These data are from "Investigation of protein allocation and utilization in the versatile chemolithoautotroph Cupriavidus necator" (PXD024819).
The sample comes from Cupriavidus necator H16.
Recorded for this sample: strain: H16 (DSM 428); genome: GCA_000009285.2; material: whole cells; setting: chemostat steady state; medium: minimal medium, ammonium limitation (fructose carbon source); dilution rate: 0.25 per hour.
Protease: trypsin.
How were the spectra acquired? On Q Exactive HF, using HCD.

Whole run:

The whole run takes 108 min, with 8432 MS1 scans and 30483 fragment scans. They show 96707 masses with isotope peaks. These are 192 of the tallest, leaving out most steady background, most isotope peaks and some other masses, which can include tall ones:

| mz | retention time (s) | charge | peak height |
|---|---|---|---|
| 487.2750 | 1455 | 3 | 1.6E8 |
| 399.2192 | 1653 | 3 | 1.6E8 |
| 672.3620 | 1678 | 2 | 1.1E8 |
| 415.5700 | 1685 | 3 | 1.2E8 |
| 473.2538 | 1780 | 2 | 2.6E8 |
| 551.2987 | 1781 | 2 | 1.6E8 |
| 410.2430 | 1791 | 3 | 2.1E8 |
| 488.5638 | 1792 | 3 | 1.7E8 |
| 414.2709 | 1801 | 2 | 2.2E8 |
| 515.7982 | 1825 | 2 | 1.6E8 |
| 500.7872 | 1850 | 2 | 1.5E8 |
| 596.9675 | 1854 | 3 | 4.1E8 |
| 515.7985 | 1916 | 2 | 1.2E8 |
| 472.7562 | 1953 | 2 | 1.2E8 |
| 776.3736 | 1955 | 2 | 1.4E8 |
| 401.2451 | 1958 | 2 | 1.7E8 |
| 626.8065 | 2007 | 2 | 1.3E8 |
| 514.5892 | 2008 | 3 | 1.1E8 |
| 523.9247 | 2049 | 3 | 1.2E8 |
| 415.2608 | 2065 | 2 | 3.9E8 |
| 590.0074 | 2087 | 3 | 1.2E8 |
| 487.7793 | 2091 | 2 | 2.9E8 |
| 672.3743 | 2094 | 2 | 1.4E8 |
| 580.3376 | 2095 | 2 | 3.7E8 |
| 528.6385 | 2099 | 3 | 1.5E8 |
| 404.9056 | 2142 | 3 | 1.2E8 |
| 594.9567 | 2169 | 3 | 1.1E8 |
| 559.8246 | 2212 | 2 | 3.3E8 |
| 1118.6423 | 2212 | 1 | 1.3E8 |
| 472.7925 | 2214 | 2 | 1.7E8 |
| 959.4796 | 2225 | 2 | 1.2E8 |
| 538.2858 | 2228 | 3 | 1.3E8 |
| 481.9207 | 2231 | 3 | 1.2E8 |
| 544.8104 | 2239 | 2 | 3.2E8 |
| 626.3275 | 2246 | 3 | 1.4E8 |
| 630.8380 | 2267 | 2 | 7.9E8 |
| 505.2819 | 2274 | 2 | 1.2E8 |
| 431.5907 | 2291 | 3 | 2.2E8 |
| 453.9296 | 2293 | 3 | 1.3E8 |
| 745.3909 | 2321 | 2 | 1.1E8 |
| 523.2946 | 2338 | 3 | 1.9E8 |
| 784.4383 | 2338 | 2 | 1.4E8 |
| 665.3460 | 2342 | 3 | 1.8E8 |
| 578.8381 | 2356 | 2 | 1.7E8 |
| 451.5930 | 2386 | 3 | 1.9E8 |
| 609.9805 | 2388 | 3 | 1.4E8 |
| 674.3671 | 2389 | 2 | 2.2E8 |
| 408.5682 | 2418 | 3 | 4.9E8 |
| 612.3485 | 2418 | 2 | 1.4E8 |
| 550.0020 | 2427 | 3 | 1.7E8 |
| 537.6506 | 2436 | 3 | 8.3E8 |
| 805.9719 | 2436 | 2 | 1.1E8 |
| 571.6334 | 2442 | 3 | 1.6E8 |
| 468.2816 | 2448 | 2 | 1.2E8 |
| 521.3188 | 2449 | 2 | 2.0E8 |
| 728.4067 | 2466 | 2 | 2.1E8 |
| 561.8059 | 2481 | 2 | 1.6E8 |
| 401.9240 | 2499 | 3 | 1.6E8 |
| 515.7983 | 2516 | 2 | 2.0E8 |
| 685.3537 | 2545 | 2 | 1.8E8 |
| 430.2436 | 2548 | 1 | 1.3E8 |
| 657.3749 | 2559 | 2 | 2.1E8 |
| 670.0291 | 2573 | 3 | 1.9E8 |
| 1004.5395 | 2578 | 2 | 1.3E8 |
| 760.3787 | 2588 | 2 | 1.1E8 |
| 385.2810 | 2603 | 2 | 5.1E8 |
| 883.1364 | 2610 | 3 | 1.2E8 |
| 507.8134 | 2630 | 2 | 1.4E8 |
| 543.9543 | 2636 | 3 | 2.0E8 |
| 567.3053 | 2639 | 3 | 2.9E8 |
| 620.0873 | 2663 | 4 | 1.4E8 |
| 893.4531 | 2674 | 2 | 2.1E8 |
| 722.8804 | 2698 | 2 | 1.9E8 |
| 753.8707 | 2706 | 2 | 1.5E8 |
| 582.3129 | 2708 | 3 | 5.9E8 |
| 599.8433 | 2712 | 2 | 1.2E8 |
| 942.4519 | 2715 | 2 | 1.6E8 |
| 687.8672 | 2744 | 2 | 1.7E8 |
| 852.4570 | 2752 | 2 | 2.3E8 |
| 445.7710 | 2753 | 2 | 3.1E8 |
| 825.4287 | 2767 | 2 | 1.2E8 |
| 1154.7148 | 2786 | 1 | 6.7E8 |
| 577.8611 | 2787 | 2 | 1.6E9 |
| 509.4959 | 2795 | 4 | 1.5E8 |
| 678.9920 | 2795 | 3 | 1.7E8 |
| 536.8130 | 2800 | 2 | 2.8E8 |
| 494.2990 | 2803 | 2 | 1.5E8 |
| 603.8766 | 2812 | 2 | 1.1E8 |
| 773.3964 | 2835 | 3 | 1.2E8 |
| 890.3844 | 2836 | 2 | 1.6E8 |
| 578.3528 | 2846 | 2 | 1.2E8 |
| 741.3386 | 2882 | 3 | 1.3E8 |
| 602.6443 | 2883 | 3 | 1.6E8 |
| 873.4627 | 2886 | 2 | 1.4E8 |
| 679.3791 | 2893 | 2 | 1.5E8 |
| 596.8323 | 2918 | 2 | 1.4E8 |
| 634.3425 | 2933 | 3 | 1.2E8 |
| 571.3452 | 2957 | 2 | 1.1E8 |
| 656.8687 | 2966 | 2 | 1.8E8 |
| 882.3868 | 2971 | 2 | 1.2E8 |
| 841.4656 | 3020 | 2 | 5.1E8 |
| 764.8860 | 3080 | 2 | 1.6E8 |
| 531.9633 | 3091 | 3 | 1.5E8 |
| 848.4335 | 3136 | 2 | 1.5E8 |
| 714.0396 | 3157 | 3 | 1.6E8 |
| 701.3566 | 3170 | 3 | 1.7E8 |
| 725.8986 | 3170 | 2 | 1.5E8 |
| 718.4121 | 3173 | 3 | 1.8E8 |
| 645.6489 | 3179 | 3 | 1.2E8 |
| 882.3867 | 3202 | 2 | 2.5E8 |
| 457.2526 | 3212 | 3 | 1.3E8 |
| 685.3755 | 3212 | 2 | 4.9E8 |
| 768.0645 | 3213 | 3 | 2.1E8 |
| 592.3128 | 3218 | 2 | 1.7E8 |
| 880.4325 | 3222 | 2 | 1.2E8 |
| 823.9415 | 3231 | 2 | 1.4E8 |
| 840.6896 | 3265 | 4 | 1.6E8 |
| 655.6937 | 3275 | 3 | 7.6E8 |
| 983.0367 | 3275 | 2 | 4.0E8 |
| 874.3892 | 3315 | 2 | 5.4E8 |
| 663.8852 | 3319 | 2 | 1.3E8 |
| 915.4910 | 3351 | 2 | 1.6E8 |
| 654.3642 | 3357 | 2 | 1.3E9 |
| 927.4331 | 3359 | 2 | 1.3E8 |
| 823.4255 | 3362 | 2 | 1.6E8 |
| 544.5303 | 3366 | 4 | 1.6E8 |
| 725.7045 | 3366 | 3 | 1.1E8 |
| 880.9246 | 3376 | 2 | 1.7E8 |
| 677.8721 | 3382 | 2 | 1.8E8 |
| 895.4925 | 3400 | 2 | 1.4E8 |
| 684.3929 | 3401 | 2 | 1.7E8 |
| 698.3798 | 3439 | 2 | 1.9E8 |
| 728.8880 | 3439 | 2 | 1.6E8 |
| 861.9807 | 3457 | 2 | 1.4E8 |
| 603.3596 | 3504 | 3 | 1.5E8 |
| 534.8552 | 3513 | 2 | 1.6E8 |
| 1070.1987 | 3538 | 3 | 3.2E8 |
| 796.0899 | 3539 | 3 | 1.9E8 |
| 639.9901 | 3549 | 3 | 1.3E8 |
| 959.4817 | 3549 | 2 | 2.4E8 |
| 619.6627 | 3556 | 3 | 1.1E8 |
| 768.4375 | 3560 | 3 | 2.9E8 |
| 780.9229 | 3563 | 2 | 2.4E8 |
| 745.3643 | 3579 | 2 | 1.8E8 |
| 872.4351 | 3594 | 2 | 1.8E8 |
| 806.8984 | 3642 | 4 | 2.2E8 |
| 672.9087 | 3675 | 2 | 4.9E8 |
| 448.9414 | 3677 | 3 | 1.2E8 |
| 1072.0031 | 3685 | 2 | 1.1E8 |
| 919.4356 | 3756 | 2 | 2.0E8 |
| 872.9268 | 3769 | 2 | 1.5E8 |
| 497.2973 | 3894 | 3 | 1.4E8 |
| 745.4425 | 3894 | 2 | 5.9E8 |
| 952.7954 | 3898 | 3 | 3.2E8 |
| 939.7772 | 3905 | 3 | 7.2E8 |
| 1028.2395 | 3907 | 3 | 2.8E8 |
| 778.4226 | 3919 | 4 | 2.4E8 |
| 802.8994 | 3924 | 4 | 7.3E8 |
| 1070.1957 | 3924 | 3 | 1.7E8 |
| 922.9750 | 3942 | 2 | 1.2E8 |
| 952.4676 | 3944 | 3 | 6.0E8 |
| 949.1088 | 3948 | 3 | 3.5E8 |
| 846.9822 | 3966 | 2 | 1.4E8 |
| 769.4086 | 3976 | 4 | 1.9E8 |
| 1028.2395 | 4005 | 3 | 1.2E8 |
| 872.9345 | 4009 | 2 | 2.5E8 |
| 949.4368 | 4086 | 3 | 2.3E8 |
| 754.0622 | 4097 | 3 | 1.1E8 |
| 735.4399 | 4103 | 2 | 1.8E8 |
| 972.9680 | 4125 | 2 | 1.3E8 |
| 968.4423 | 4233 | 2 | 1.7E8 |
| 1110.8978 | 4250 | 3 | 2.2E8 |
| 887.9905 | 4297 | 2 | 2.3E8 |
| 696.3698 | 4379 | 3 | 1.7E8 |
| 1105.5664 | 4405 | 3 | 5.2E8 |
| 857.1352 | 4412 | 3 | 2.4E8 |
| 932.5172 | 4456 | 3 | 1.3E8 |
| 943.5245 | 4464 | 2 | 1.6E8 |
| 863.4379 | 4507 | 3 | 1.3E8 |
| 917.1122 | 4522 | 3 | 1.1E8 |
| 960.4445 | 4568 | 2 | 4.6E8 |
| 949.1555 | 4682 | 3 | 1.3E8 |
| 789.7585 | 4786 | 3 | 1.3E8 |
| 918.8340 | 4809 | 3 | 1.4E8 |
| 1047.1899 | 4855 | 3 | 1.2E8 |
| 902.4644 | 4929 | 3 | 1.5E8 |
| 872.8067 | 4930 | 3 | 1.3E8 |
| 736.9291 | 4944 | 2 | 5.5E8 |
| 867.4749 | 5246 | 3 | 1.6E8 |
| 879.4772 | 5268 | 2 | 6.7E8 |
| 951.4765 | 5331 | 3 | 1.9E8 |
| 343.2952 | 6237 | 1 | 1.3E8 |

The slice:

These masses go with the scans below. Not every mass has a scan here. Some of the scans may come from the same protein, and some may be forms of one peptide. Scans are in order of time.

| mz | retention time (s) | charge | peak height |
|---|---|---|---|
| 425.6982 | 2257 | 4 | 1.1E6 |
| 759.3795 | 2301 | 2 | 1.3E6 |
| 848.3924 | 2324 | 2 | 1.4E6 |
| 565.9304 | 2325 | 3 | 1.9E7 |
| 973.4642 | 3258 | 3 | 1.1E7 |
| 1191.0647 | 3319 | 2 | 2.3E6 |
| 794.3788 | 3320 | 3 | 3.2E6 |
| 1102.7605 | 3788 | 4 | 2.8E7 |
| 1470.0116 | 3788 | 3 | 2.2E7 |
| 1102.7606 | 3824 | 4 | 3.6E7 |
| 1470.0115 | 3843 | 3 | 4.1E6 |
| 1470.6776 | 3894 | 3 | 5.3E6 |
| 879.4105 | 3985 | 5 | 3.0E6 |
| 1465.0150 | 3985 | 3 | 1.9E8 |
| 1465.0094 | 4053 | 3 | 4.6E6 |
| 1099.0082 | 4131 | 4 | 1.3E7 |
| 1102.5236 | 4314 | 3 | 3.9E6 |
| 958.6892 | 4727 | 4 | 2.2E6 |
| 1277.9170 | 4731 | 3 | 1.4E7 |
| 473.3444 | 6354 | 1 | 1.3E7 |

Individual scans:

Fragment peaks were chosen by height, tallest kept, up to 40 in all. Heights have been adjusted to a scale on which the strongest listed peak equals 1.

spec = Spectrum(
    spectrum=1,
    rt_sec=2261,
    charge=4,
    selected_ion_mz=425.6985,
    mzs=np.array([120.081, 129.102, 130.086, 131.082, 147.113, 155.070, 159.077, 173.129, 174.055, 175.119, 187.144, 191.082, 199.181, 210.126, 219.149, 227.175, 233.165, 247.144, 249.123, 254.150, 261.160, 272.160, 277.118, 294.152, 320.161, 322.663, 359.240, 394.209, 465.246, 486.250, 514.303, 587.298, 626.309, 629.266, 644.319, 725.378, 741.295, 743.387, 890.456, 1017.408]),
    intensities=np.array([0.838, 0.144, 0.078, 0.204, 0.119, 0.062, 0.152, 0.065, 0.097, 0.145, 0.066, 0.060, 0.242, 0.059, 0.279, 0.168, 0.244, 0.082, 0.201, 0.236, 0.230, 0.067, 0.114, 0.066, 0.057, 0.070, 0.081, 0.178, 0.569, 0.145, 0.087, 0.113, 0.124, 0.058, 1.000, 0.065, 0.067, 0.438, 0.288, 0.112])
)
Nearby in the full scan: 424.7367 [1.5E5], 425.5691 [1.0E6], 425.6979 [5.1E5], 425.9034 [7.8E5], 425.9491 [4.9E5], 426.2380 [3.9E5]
Assignment: FESGHAFDGSSIAGW[+3.9949]K 0.40
Source protein: Glutamine synthetase (glnA1, Q0K990), if the peptide is right
Peak assignments: imm F (120.08); y(1)-H2O (129.10); y(1)-NH3 (130.09); y(1) (147.11); a(2) (249.12); int. SIA-H2O (254.15); int. SIA (272.16); b(2) (277.12); y(2)-NH3 (320.16); y(3) (394.21); y(4) (465.25); b(6) (629.27); b(10)-H2O (1017.41)

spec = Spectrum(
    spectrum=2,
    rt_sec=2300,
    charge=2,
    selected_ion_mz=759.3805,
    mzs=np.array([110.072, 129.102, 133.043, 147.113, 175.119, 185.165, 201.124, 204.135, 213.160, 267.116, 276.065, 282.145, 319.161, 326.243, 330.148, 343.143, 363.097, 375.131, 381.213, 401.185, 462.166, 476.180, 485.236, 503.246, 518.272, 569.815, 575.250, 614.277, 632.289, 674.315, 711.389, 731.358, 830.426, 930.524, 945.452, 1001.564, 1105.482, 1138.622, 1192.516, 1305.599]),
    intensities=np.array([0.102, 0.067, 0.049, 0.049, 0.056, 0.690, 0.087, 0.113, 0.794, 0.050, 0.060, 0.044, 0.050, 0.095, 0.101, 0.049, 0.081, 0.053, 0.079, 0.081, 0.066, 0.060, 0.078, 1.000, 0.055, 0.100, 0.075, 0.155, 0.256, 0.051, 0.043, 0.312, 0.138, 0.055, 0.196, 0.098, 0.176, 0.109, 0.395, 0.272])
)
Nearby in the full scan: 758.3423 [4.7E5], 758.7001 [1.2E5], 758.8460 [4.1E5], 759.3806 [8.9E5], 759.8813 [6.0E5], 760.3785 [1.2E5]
Assignment: LVLSC[+57.0215]DVVEPSDGK 0.99
Source protein: Glutamine synthetase (glnA1, Q0K990)
Peak assignments: y(1)-H2O (129.10); imm C(cam) (133.04); y(1) (147.11); a(2) (185.17); int. LS (201.12); y(2) (204.14); b(2) (213.16); int. C[+57.0215]D (276.07); y(3) (319.16); b(3) (326.24); int. SC[+57.0215]D (363.10); int. C[+57.0215]DV (375.13); int. SC[+57.0215]DV (462.17); int. LSC[+57.0215]D (476.18); y(5)-H2O (485.24); y(5) (503.25); y(6)-H2O (614.28); y(6) (632.29); y(7) (731.36); y(8) (830.43); y(9) (945.45); y(10) (1105.48); y(11) (1192.52); y(12) (1305.60)

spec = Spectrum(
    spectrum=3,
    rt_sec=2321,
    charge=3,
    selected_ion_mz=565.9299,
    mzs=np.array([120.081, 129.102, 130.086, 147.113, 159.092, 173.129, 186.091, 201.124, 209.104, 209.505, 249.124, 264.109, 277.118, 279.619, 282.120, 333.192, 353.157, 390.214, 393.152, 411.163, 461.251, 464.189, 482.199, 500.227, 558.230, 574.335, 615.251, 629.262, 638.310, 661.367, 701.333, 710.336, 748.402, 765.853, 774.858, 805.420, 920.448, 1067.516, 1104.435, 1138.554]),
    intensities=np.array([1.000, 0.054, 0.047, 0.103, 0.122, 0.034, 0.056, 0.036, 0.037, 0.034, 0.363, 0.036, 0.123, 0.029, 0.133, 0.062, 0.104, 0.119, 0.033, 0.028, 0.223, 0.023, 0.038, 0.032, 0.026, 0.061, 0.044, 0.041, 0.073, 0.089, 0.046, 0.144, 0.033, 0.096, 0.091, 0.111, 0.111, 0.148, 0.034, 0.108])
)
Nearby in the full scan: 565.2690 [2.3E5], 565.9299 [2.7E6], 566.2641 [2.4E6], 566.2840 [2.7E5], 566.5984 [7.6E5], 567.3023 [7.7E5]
Assignment: FESGHAFDGSSIAGWK 0.99
Source protein: Glutamine synthetase (glnA1, Q0K990)
Peak assignments: imm F (120.08); y(1)-H2O (129.10); y(1)-NH3 (130.09); y(1) (147.11); imm W (159.09); int. SI-CO (173.13); int. SI (201.12); int. HA (209.10); a(2) (249.12); int. SGH-H2O (264.11); b(2) (277.12); b(5)++ (279.62); int. SGH (282.12); y(2) (333.19); int. SGHA (353.16); y(3) (390.21); int. ESGH (411.16); y(4) (461.25); b(5) (558.23); y(5) (574.34); b(6) (629.26); y(12)++ (638.31); y(6) (661.37); y(14)-H2O++ (701.33); y(14)++ (710.34); y(7) (748.40); y(15)-H2O++ (765.85); y(15)++ (774.86); y(8) (805.42); y(9) (920.45); y(10) (1067.52); b(11)-H2O (1104.44); y(11) (1138.55)

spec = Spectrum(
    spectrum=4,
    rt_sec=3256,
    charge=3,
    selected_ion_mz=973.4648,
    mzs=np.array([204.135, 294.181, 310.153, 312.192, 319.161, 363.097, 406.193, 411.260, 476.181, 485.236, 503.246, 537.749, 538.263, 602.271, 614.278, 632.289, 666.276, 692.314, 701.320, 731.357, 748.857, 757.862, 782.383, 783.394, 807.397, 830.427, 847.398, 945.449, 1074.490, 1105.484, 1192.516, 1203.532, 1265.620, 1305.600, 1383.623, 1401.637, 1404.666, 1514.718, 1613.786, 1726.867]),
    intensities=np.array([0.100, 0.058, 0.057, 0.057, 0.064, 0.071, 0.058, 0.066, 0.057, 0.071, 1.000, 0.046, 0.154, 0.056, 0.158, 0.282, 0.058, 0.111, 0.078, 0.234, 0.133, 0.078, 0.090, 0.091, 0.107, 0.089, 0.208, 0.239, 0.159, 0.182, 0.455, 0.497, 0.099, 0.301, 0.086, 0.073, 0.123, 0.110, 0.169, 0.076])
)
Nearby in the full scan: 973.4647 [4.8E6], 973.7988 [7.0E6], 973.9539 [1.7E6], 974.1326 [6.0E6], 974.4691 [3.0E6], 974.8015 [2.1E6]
Against scan 2, the neutral mass is about 1400.63 Da heavier. Recurring here: scan 2's y(3), y(5), y(6), y(7), y(8), y(10), y(11) and y(12). Shifted by that mass: that scan's b(2) to 1613.79 (b(14) here), b(3) to 1726.87 (b(15) here).
Assignment: TAHIDPFYEEPTLVLSC[+57.0215]DVVEPSDGK 0.99
Source protein: Glutamine synthetase (glnA1, Q0K990)
Peak assignments: y(2) (204.14); int. PTL-H2O (294.18); b(3) (310.15); int. PTL (312.19); y(3) (319.16); int. SC[+57.0215]D (363.10); y(4) (406.19); int. PTLV (411.26); int. LSC[+57.0215]D (476.18); y(5)-H2O (485.24); y(5) (503.25); b(9)++ (537.75); b(5) (538.26); b(10)++ (602.27); y(6)-H2O (614.28); y(6) (632.29); int. PFYEE (666.28); b(12)-H2O++ (692.31); b(12)++ (701.32); y(7) (731.36); b(13)-H2O++ (748.86); b(13)++ (757.86); b(7) (782.38); b(14)++ (807.40); y(8) (830.43); b(8) (945.45); b(9) (1074.49); y(10) (1105.48); y(11) (1192.52); b(10) (1203.53); y(12) (1305.60); b(12)-H2O (1383.62); b(12) (1401.64); y(13) (1404.67); b(13) (1514.72); b(14) (1613.79); b(15) (1726.87)

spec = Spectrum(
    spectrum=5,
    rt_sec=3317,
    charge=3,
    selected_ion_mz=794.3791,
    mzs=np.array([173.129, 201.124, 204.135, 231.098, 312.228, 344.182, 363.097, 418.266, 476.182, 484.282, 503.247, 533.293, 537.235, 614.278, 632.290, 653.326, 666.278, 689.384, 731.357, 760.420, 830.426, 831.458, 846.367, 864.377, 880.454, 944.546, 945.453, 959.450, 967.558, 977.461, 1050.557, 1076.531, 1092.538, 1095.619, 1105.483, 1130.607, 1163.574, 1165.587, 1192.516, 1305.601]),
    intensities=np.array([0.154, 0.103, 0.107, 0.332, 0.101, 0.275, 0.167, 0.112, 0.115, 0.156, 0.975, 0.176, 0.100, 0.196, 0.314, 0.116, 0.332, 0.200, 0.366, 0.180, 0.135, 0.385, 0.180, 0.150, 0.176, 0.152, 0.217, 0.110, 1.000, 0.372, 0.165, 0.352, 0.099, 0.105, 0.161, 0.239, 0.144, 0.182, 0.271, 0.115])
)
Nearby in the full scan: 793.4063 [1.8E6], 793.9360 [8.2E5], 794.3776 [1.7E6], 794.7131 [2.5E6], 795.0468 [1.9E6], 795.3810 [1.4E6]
Compared with scan 4, this peptide measures about 537.26 Da lighter. The peaks in common include scan 4's y(2), y(5), y(6), y(7), y(8), y(10), y(11) and y(12). Shifted by that mass: that scan's b(9) to 537.24 (b(4) here), b(10) to 666.28 (b(5) here), b(12) to 864.38 (b(7) here), b(13) to 977.46 (b(8) here), b(14) to 1076.53 (b(9) here).
Assignment: PFYEEPTLVLSC[+57.0215]DVVEPSDGK 0.99
Source protein: Glutamine synthetase (glnA1, Q0K990)
Peak assignments: int. LS-CO (173.13); int. LS (201.12); y(2) (204.14); int. SC[+57.0215]D (363.10); int. LSC[+57.0215]D (476.18); y(5) (503.25); b(4) (537.24); y(6)-H2O (614.28); y(6) (632.29); b(5) (666.28); y(7) (731.36); y(8) (830.43); b(7)-H2O (846.37); b(7) (864.38); y(9) (945.45); b(8)-H2O (959.45); b(8) (977.46); b(9) (1076.53); y(10) (1105.48); y(11) (1192.52); y(12) (1305.60)

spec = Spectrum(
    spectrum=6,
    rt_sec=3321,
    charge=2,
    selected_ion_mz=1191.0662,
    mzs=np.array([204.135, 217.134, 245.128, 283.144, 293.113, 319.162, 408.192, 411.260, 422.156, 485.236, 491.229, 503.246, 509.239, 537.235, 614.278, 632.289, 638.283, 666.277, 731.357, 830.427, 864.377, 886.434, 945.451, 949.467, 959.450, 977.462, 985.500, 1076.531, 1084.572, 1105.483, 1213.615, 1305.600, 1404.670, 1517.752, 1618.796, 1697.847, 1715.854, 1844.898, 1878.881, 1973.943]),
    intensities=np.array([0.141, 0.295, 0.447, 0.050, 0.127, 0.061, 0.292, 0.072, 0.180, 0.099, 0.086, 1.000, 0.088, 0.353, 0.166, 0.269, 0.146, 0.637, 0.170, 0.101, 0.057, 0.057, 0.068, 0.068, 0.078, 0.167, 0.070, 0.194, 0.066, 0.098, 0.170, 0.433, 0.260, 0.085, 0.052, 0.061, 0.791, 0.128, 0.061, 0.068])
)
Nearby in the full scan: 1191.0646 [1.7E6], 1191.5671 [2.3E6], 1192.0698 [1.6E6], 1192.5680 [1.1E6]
Same neutral mass as scan 5, at another charge and at about the same time. Shared peaks include that scan's y(2), y(5), y(6), y(7), y(8), y(9), y(10) and y(12).
Assignment: PFYEEPTLVLSC[+57.0215]DVVEPSDGK 0.99
Source protein: Glutamine synthetase (glnA1, Q0K990)
Peak assignments: y(2) (204.14); a(2) (217.13); b(2) (245.13); int. YE (293.11); y(3) (319.16); b(3) (408.19); int. PTLV (411.26); int. YEE (422.16); y(5)-H2O (485.24); y(5) (503.25); a(4) (509.24); b(4) (537.24); y(6)-H2O (614.28); y(6) (632.29); a(5) (638.28); b(5) (666.28); y(7) (731.36); y(8) (830.43); b(7) (864.38); y(9) (945.45); a(8) (949.47); b(8)-H2O (959.45); b(8) (977.46); b(9) (1076.53); y(10) (1105.48); y(12) (1305.60); y(13) (1404.67); y(14) (1517.75); y(15) (1618.80); y(16)-H2O (1697.85); y(16) (1715.85); y(17) (1844.90); b(16) (1878.88); y(18) (1973.94)

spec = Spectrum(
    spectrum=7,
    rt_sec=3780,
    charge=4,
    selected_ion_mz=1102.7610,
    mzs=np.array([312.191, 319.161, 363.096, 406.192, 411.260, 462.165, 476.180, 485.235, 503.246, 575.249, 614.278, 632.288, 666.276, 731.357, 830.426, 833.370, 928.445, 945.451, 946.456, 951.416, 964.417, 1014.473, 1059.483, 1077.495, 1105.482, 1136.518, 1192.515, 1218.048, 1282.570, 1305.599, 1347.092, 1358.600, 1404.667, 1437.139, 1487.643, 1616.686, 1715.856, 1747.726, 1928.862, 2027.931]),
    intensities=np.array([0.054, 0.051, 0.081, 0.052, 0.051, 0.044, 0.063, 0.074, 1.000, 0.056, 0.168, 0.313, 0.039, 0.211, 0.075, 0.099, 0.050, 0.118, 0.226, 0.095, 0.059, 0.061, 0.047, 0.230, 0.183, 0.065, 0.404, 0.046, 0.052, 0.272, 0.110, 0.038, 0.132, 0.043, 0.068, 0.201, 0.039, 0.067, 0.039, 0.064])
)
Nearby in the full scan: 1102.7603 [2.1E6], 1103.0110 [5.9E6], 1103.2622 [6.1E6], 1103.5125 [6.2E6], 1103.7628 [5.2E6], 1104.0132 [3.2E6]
Against scan 4, the neutral mass is about 1489.64 Da heavier. Recurring here: scan 4's y(5), y(6), y(7), y(8), y(10), y(11), y(12) and y(13). Moved by the same mass, divided by the ion's charge: that scan's b(9)++ to 1282.57 (b(23)++ here), b(10)++ to 1347.09 (b(24)++ here).
Assignment: GIEASDM[+15.9949]LLMPDSNTAHIDPFYEEPTLVLSC[+57.0215]DVVEPSDGK 0.90
Source protein: Glutamine synthetase (glnA1, Q0K990)
Peak assignments: int. PTL (312.19); y(3) (319.16); int. SC[+57.0215]D (363.10); y(4) (406.19); int. PTLV (411.26); int. SC[+57.0215]DV (462.17); int. LSC[+57.0215]D (476.18); y(5)-H2O (485.24); y(5) (503.25); y(6)-H2O (614.28); y(6) (632.29); int. PFYEE (666.28); y(7) (731.36); y(8) (830.43); b(8) (833.37); b(9)-H2O (928.45); y(9) (945.45); b(9) (946.46); b(10)-H2O (1059.48); b(10) (1077.50); y(10) (1105.48); b(21)++ (1136.52); y(11) (1192.52); b(22)++ (1218.05); b(23)++ (1282.57); y(12) (1305.60); b(24)++ (1347.09); b(13)-H2O (1358.60); y(13) (1404.67); b(26)-H2O++ (1437.14); y(16) (1715.86)

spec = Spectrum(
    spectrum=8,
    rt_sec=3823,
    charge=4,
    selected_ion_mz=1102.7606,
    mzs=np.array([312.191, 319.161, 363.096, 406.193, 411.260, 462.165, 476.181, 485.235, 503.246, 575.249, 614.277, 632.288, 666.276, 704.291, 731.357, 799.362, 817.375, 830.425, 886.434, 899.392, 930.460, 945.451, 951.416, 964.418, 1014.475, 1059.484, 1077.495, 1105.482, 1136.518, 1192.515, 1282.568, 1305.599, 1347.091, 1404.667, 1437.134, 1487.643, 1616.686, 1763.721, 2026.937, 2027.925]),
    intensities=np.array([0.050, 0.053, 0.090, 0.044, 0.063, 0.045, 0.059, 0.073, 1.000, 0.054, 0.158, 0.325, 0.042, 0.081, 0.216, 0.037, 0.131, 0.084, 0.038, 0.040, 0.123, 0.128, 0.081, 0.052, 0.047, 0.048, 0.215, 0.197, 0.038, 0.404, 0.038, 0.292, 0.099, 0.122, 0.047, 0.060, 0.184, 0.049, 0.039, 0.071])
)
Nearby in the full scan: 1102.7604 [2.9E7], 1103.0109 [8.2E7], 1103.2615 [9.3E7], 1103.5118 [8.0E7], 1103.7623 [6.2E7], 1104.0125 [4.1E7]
Same precursor as scan 7. A modification may sit on another residue here, which would move the fragments between the two sites. Recurring here: scan 7's y(6), y(7), y(8), y(9), y(10), y(11), y(12) and y(13).
Assignment: GIEASDMLLM[+15.9949]PDSNTAHIDPFYEEPTLVLSC[+57.0215]DVVEPSDGK 0.90
Source protein: Glutamine synthetase (glnA1, Q0K990)
Peak assignments: int. PTL (312.19); y(3) (319.16); int. SC[+57.0215]D (363.10); y(4) (406.19); int. PTLV (411.26); int. SC[+57.0215]DV (462.17); int. LSC[+57.0215]D (476.18); y(5)-H2O (485.24); y(5) (503.25); y(6)-H2O (614.28); y(6) (632.29); int. PFYEE (666.28); b(7) (704.29); y(7) (731.36); b(8)-H2O (799.36); b(8) (817.38); y(8) (830.43); b(9) (930.46); y(9) (945.45); b(10)-H2O (1059.48); b(10) (1077.50); y(10) (1105.48); b(21)++ (1136.52); y(11) (1192.52); b(23)++ (1282.57); y(12) (1305.60); b(24)++ (1347.09); y(13) (1404.67); b(26)-H2O++ (1437.13)

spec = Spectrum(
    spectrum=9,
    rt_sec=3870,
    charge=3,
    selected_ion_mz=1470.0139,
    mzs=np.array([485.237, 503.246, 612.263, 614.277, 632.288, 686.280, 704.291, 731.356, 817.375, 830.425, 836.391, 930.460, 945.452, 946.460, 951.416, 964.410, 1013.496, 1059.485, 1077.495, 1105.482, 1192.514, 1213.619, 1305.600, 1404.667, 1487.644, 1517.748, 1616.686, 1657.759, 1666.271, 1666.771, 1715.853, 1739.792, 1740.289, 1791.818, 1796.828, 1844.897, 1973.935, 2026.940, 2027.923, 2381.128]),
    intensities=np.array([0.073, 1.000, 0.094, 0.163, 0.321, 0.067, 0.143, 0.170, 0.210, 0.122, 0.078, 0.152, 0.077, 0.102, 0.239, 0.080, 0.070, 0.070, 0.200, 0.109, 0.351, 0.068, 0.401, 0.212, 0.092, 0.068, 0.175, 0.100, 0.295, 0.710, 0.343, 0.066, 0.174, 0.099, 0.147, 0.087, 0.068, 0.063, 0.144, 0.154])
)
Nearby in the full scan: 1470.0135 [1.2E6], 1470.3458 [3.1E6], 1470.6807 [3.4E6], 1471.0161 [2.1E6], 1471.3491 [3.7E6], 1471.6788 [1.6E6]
Same neutral mass as scan 7, at another charge. A modification may sit on another residue here, which would move the fragments between the two sites. Shared peaks include that scan's y(7), y(8), y(9), y(10), y(11), y(12), y(13) and y(16).
Assignment: GIEASDMLLM[+15.9949]PDSNTAHIDPFYEEPTLVLSC[+57.0215]DVVEPSDGK 0.90
Source protein: Glutamine synthetase (glnA1, Q0K990)
Peak assignments: y(5)-H2O (485.24); y(5) (503.25); y(6)-H2O (614.28); y(6) (632.29); b(7)-H2O (686.28); b(7) (704.29); y(7) (731.36); b(8) (817.38); y(8) (830.43); b(9) (930.46); y(9) (945.45); b(10)-CH4SO (1013.50); b(10)-H2O (1059.49); b(10) (1077.50); y(10) (1105.48); y(11) (1192.51); y(12) (1305.60); y(13) (1404.67); y(14) (1517.75); y(30)-NH3++ (1657.76); y(30)++ (1666.27); y(30)++ isotope (1666.77); y(16) (1715.85); y(31)++ (1739.79); y(31)++ isotope (1740.29); y(17) (1844.90); y(18) (1973.94); y(21) (2381.13)

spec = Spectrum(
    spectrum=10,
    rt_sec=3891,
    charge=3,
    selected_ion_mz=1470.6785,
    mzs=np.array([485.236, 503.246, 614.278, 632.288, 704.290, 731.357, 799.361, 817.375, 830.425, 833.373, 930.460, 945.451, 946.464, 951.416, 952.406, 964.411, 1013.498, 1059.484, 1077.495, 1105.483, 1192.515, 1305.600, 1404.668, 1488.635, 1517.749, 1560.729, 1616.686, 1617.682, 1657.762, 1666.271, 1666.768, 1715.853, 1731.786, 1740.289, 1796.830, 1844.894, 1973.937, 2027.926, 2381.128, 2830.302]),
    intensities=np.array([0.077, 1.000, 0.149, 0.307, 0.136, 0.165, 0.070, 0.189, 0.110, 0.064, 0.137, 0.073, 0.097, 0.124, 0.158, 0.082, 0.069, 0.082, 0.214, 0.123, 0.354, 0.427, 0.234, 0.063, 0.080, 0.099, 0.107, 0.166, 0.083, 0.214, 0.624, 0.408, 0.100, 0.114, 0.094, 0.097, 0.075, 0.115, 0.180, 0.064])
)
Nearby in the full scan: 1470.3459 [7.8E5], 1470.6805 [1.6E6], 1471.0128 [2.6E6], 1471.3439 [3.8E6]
Assignment: GIEASDMLLM[+15.9949]PDSNTAHIDPFYEEPTLVLSC[+57.0215]DVVEPSDGK at M+2 0.90
Source protein: Glutamine synthetase (glnA1, Q0K990)
Peak assignments: y(5)-H2O (485.24); y(5) (503.25); y(6)-H2O (614.28); y(6) (632.29); b(7) (704.29); y(7) (731.36); b(8)-H2O (799.36); b(8) (817.38); y(8) (830.43); b(9) (930.46); y(9) (945.45); b(10)-CH4SO (1013.50); b(10)-H2O (1059.48); b(10) (1077.50); y(10) (1105.48); y(11) (1192.52); y(12) (1305.60); y(13) (1404.67); y(14) (1517.75); y(30)-NH3++ (1657.76); y(30)++ (1666.27); y(30)++ isotope (1666.77); y(16) (1715.85); y(17) (1844.89); y(18) (1973.94); y(21) (2381.13)

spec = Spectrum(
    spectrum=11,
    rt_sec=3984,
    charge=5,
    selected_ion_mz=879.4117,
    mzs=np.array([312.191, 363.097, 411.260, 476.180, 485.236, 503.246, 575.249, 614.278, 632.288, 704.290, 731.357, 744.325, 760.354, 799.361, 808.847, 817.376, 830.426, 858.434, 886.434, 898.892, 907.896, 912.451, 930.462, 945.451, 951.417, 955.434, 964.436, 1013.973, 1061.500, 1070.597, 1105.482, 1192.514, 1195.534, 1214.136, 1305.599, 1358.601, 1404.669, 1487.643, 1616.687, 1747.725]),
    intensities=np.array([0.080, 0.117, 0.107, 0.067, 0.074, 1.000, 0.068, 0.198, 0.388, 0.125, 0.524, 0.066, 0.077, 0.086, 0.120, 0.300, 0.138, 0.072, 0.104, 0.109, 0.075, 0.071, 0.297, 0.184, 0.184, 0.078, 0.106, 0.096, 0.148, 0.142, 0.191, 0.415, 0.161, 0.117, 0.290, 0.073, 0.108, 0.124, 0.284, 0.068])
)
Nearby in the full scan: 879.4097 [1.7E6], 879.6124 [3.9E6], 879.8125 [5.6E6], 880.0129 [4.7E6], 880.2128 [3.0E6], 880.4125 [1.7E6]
Assignment: GIEASDMLLMPDSNTAHIDPFYEEPTLVLSC[+57.0215]DVVEPSDGK at M+1 0.90
Source protein: Glutamine synthetase (glnA1, Q0K990)
Peak assignments: int. PTL (312.19); int. SC[+57.0215]D (363.10); int. PTLV (411.26); int. LSC[+57.0215]D (476.18); y(5)-H2O (485.24); y(5) (503.25); y(6)-H2O (614.28); y(6) (632.29); b(7) (704.29); y(7) (731.36); b(8)-H2O (799.36); b(8) (817.38); y(8) (830.43); y(16)++ (858.43); b(9)-H2O (912.45); b(9) (930.46); y(9) (945.45); b(10) (1061.50); y(10) (1105.48); y(11) (1192.51); y(12) (1305.60); y(13) (1404.67)

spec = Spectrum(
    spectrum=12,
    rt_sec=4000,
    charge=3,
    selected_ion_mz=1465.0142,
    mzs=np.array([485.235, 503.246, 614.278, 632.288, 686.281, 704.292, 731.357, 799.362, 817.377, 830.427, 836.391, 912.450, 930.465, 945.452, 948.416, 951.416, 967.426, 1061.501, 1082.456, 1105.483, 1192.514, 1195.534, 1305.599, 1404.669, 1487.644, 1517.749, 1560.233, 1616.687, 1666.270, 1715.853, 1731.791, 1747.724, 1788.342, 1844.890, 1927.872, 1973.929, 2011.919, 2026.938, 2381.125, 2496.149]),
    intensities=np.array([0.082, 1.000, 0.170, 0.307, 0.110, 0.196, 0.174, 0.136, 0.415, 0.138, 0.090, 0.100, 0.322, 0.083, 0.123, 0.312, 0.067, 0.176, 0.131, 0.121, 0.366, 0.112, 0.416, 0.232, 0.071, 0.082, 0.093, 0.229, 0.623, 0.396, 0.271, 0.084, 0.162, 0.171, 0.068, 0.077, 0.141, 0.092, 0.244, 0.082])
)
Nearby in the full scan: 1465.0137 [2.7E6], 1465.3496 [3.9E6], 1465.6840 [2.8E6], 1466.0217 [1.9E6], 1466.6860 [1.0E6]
Assignment: GIEASDMLLMPDSNTAHIDPFYEEPTLVLSC[+57.0215]DVVEPSDGK at M+1 0.99
Source protein: Glutamine synthetase (glnA1, Q0K990)
Peak assignments: y(5)-H2O (485.24); y(5) (503.25); y(6)-H2O (614.28); y(6) (632.29); b(7)-H2O (686.28); b(7) (704.29); y(7) (731.36); b(8)-H2O (799.36); b(8) (817.38); y(8) (830.43); b(9)-H2O (912.45); b(9) (930.47); y(9) (945.45); b(10) (1061.50); y(10) (1105.48); y(11) (1192.51); y(12) (1305.60); y(13) (1404.67); y(14) (1517.75); y(28)++ (1560.23); y(30)++ (1666.27); y(16) (1715.85); y(31)++ (1731.79); y(32)++ (1788.34); y(17) (1844.89); y(18) (1973.93); b(19) (2011.92); y(21) (2381.13); y(22) (2496.15)

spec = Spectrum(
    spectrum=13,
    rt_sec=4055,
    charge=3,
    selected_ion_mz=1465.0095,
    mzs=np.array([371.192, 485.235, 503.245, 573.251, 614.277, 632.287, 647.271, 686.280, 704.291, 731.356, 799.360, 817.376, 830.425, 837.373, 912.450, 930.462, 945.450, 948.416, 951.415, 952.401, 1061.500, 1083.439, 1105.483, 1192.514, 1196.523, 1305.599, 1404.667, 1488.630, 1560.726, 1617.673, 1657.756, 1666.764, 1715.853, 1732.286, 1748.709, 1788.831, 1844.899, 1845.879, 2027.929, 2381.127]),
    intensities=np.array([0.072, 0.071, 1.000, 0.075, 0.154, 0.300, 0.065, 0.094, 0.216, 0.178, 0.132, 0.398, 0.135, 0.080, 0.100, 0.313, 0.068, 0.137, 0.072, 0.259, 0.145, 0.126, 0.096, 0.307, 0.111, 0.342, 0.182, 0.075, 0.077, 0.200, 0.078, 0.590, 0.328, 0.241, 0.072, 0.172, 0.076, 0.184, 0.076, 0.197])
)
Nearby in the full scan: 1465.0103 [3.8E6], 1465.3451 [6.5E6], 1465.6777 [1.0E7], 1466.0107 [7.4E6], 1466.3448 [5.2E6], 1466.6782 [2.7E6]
Against scan 8, this peptide measures about 15.01 Da lighter. The peaks in common include scan 8's y(6), y(7), y(8), y(9), y(10), y(11), y(12) and y(13).
Assignment: GIEASDMLLMPDSN[+0.9840]TAHIDPFYEEPTLVLSC[+57.0215]DVVEPSDGK 0.80
Source protein: Glutamine synthetase (glnA1, Q0K990), if the peptide is right
Peak assignments: b(4) (371.19); y(5)-H2O (485.24); y(5) (503.25); b(6) (573.25); y(6)-H2O (614.28); y(6) (632.29); b(7)-H2O (686.28); b(7) (704.29); y(7) (731.36); b(8)-H2O (799.36); b(8) (817.38); y(8) (830.43); b(9)-H2O (912.45); b(9) (930.46); y(9) (945.45); b(10) (1061.50); y(10) (1105.48); y(11) (1192.51); y(12) (1305.60); y(13) (1404.67); y(28)++ (1560.73); y(30)-H2O++ (1657.76); y(30)++ (1666.76); y(16) (1715.85); y(31)++ (1732.29); y(32)++ (1788.83); y(17) (1844.90); y(21) (2381.13)

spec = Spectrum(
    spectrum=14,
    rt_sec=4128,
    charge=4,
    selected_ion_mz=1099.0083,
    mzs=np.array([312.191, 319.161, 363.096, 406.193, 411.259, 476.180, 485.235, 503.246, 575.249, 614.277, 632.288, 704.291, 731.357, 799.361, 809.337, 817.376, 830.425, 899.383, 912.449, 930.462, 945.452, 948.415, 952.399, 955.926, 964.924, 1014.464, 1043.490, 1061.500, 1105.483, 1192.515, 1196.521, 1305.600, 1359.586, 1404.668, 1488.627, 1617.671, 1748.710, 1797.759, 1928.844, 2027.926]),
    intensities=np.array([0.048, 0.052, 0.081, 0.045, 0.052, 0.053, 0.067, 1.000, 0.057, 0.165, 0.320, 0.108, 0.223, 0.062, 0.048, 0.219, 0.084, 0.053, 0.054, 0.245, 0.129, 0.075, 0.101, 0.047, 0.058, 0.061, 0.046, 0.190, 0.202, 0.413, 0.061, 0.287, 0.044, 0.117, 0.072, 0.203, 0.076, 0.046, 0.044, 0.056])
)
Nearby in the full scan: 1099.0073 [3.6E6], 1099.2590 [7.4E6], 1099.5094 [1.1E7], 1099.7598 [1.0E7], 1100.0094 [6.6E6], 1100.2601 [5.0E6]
Against scan 8, this peptide measures about 15.01 Da lighter. Recurring here: scan 8's y(6), y(7), y(8), y(9), y(10), y(11), y(12) and y(13).
Assignment: GIEASDMLLMPDSN[+0.9840]TAHIDPFYEEPTLVLSC[+57.0215]DVVEPSDGK 0.65 or GIEASDMLLMPDSNTAHIDPFYEEPTLVLSC[+57.0215]DVVEPSDGK at M+1 0.05
Deamidation and a 13C precursor both add about 1 Da.
Source protein: Glutamine synthetase (glnA1, Q0K990), if the peptide is right
Peak assignments, taking the likeliest candidate: int. PTL (312.19); y(3) (319.16); int. SC[+57.0215]D (363.10); y(4) (406.19); int. PTLV (411.26); int. LSC[+57.0215]D (476.18); y(5)-H2O (485.24); y(5) (503.25); y(6)-H2O (614.28); y(6) (632.29); b(7) (704.29); y(7) (731.36); b(8)-H2O (799.36); b(8) (817.38); y(8) (830.43); b(9)-H2O (912.45); b(9) (930.46); y(9) (945.45); b(10)-H2O (1043.49); b(10) (1061.50); y(10) (1105.48); y(11) (1192.52); y(12) (1305.60); y(13) (1404.67)

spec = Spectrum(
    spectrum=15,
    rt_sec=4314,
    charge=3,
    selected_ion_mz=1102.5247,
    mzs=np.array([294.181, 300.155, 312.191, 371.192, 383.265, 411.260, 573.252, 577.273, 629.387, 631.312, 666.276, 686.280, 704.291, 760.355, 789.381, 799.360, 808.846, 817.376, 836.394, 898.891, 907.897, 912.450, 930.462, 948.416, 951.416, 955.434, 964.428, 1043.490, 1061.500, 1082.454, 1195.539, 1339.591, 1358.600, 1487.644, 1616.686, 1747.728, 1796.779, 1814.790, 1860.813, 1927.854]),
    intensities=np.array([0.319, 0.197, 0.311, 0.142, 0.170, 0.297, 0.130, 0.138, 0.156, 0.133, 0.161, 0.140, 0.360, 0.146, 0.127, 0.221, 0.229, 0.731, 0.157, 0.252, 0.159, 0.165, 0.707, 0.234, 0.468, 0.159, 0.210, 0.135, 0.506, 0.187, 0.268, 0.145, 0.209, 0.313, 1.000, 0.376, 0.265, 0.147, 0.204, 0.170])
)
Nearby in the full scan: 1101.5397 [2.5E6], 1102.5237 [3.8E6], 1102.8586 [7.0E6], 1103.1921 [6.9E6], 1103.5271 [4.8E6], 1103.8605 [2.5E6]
Against scan 8, the neutral mass is about 1102.46 Da lighter. Recurring here: that scan's b(7), b(8) and b(9).
Assignment: GIEASDMLLMPDSNTAHIDPFYEEPTLVLS 0.90
Source protein: Glutamine synthetase (glnA1, Q0K990)
Peak assignments: int. PTL-H2O (294.18); b(3) (300.16); int. PTL (312.19); b(4) (371.19); int. PTLV (411.26); b(6) (573.25); y(6) (629.39); int. PFYEE (666.28); b(7)-H2O (686.28); b(7) (704.29); a(8) (789.38); b(8)-H2O (799.36); b(8) (817.38); b(9)-H2O (912.45); b(9) (930.46); b(10)-H2O (1043.49); b(10) (1061.50)

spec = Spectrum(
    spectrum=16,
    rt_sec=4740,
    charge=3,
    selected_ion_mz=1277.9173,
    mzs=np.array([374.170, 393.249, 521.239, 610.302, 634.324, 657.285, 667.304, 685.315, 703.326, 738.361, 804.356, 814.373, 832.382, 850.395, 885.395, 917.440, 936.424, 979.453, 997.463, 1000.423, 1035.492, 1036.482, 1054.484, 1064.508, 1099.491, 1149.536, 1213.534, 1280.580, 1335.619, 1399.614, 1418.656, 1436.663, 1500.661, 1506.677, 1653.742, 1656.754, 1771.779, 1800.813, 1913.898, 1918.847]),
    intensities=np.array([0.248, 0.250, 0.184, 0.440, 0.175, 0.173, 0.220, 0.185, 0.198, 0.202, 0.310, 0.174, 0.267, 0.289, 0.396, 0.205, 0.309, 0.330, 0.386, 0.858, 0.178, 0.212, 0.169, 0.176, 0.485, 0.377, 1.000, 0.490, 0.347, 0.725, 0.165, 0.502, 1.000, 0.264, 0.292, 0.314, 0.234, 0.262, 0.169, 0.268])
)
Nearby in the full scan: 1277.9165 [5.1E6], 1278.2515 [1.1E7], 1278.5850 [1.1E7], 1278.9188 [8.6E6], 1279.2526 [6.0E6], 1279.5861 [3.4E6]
Assignment: STGLGDTAFFGPEPEFFIFDGVTWNVDM[+15.9949]QGC[+57.0215]FVK 0.99
Source protein: Glutamine synthetase (glnA1, Q0K990)
Peak assignments: int. PEF (374.17); y(3) (393.25); int. PEFF (521.24); y(5) (610.30); int. PEFFI (634.32); b(8)-H2O (685.32); b(8) (703.33); y(6) (738.36); b(9)-H2O (832.38); b(9) (850.40); y(7) (885.40); y(8)-CH4SO (936.42); b(10)-H2O (979.45); b(10) (997.46); y(8) (1000.42); y(9)-CH4SO (1035.49); b(11)-H2O (1036.48); b(11) (1054.48); y(9) (1099.49); y(10)-CH4SO (1149.54); y(10) (1213.53); b(13) (1280.58); y(11)-CH4SO (1335.62); y(11) (1399.61); y(12)-CH4SO (1436.66); y(12) (1500.66); b(15) (1506.68); b(16) (1653.74); y(14) (1656.75); y(15) (1771.78); b(17) (1800.81); b(18) (1913.90); y(16) (1918.85)

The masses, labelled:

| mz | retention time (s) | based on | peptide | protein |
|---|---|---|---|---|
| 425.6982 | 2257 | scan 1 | FESGHAFDGSSIAGW[+3.9949]K (only a guess) | glnA1, if the peptide is right |
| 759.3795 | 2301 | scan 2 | LVLSC[+57.0215]DVVEPSDGK | glnA1 |
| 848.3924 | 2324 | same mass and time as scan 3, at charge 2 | FESGHAFDGSSIAGWK | glnA1 |
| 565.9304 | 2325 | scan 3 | FESGHAFDGSSIAGWK | glnA1 |
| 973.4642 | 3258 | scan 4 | TAHIDPFYEEPTLVLSC[+57.0215]DVVEPSDGK | glnA1 |
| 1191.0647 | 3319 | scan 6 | PFYEEPTLVLSC[+57.0215]DVVEPSDGK | glnA1 |
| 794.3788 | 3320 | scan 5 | PFYEEPTLVLSC[+57.0215]DVVEPSDGK | glnA1 |
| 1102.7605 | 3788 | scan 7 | GIEASDM[+15.9949]LLMPDSNTAHIDPFYEEPTLVLSC[+57.0215]DVVEPSDGK | glnA1 |
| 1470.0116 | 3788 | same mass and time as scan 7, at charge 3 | GIEASDM[+15.9949]LLMPDSNTAHIDPFYEEPTLVLSC[+57.0215]DVVEPSDGK | glnA1 |
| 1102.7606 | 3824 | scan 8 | GIEASDMLLM[+15.9949]PDSNTAHIDPFYEEPTLVLSC[+57.0215]DVVEPSDGK | glnA1 |
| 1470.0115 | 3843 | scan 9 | GIEASDMLLM[+15.9949]PDSNTAHIDPFYEEPTLVLSC[+57.0215]DVVEPSDGK | glnA1 |
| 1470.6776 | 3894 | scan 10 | GIEASDMLLM[+15.9949]PDSNTAHIDPFYEEPTLVLSC[+57.0215]DVVEPSDGK at M+2 | glnA1 |
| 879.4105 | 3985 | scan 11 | GIEASDMLLMPDSNTAHIDPFYEEPTLVLSC[+57.0215]DVVEPSDGK at M+1 | glnA1 |
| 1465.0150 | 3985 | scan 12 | GIEASDMLLMPDSNTAHIDPFYEEPTLVLSC[+57.0215]DVVEPSDGK at M+1 | glnA1 |
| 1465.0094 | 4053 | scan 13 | GIEASDMLLMPDSN[+0.9840]TAHIDPFYEEPTLVLSC[+57.0215]DVVEPSDGK (uncertain) | glnA1, if the peptide is right |
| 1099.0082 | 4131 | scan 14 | GIEASDMLLMPDSN[+0.9840]TAHIDPFYEEPTLVLSC[+57.0215]DVVEPSDGK (uncertain) | glnA1, if the peptide is right |
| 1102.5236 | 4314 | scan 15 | GIEASDMLLMPDSNTAHIDPFYEEPTLVLS | glnA1 |
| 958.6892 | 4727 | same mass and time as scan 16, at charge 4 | STGLGDTAFFGPEPEFFIFDGVTWNVDM[+15.9949]QGC[+57.0215]FVK | glnA1 |
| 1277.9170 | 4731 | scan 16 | STGLGDTAFFGPEPEFFIFDGVTWNVDM[+15.9949]QGC[+57.0215]FVK | glnA1 |
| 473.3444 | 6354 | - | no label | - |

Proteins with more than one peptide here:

- Scans 2, 3, 4, 5, 6, 7, 8, 9, 10, 11, 12, 15 and 16: 7 peptides of Glutamine synthetase (glnA1, Q0K990). These scans cover residues 46-101 and 120-153 of its 471 residues. Scans 1, 13 and 14 may belong here too.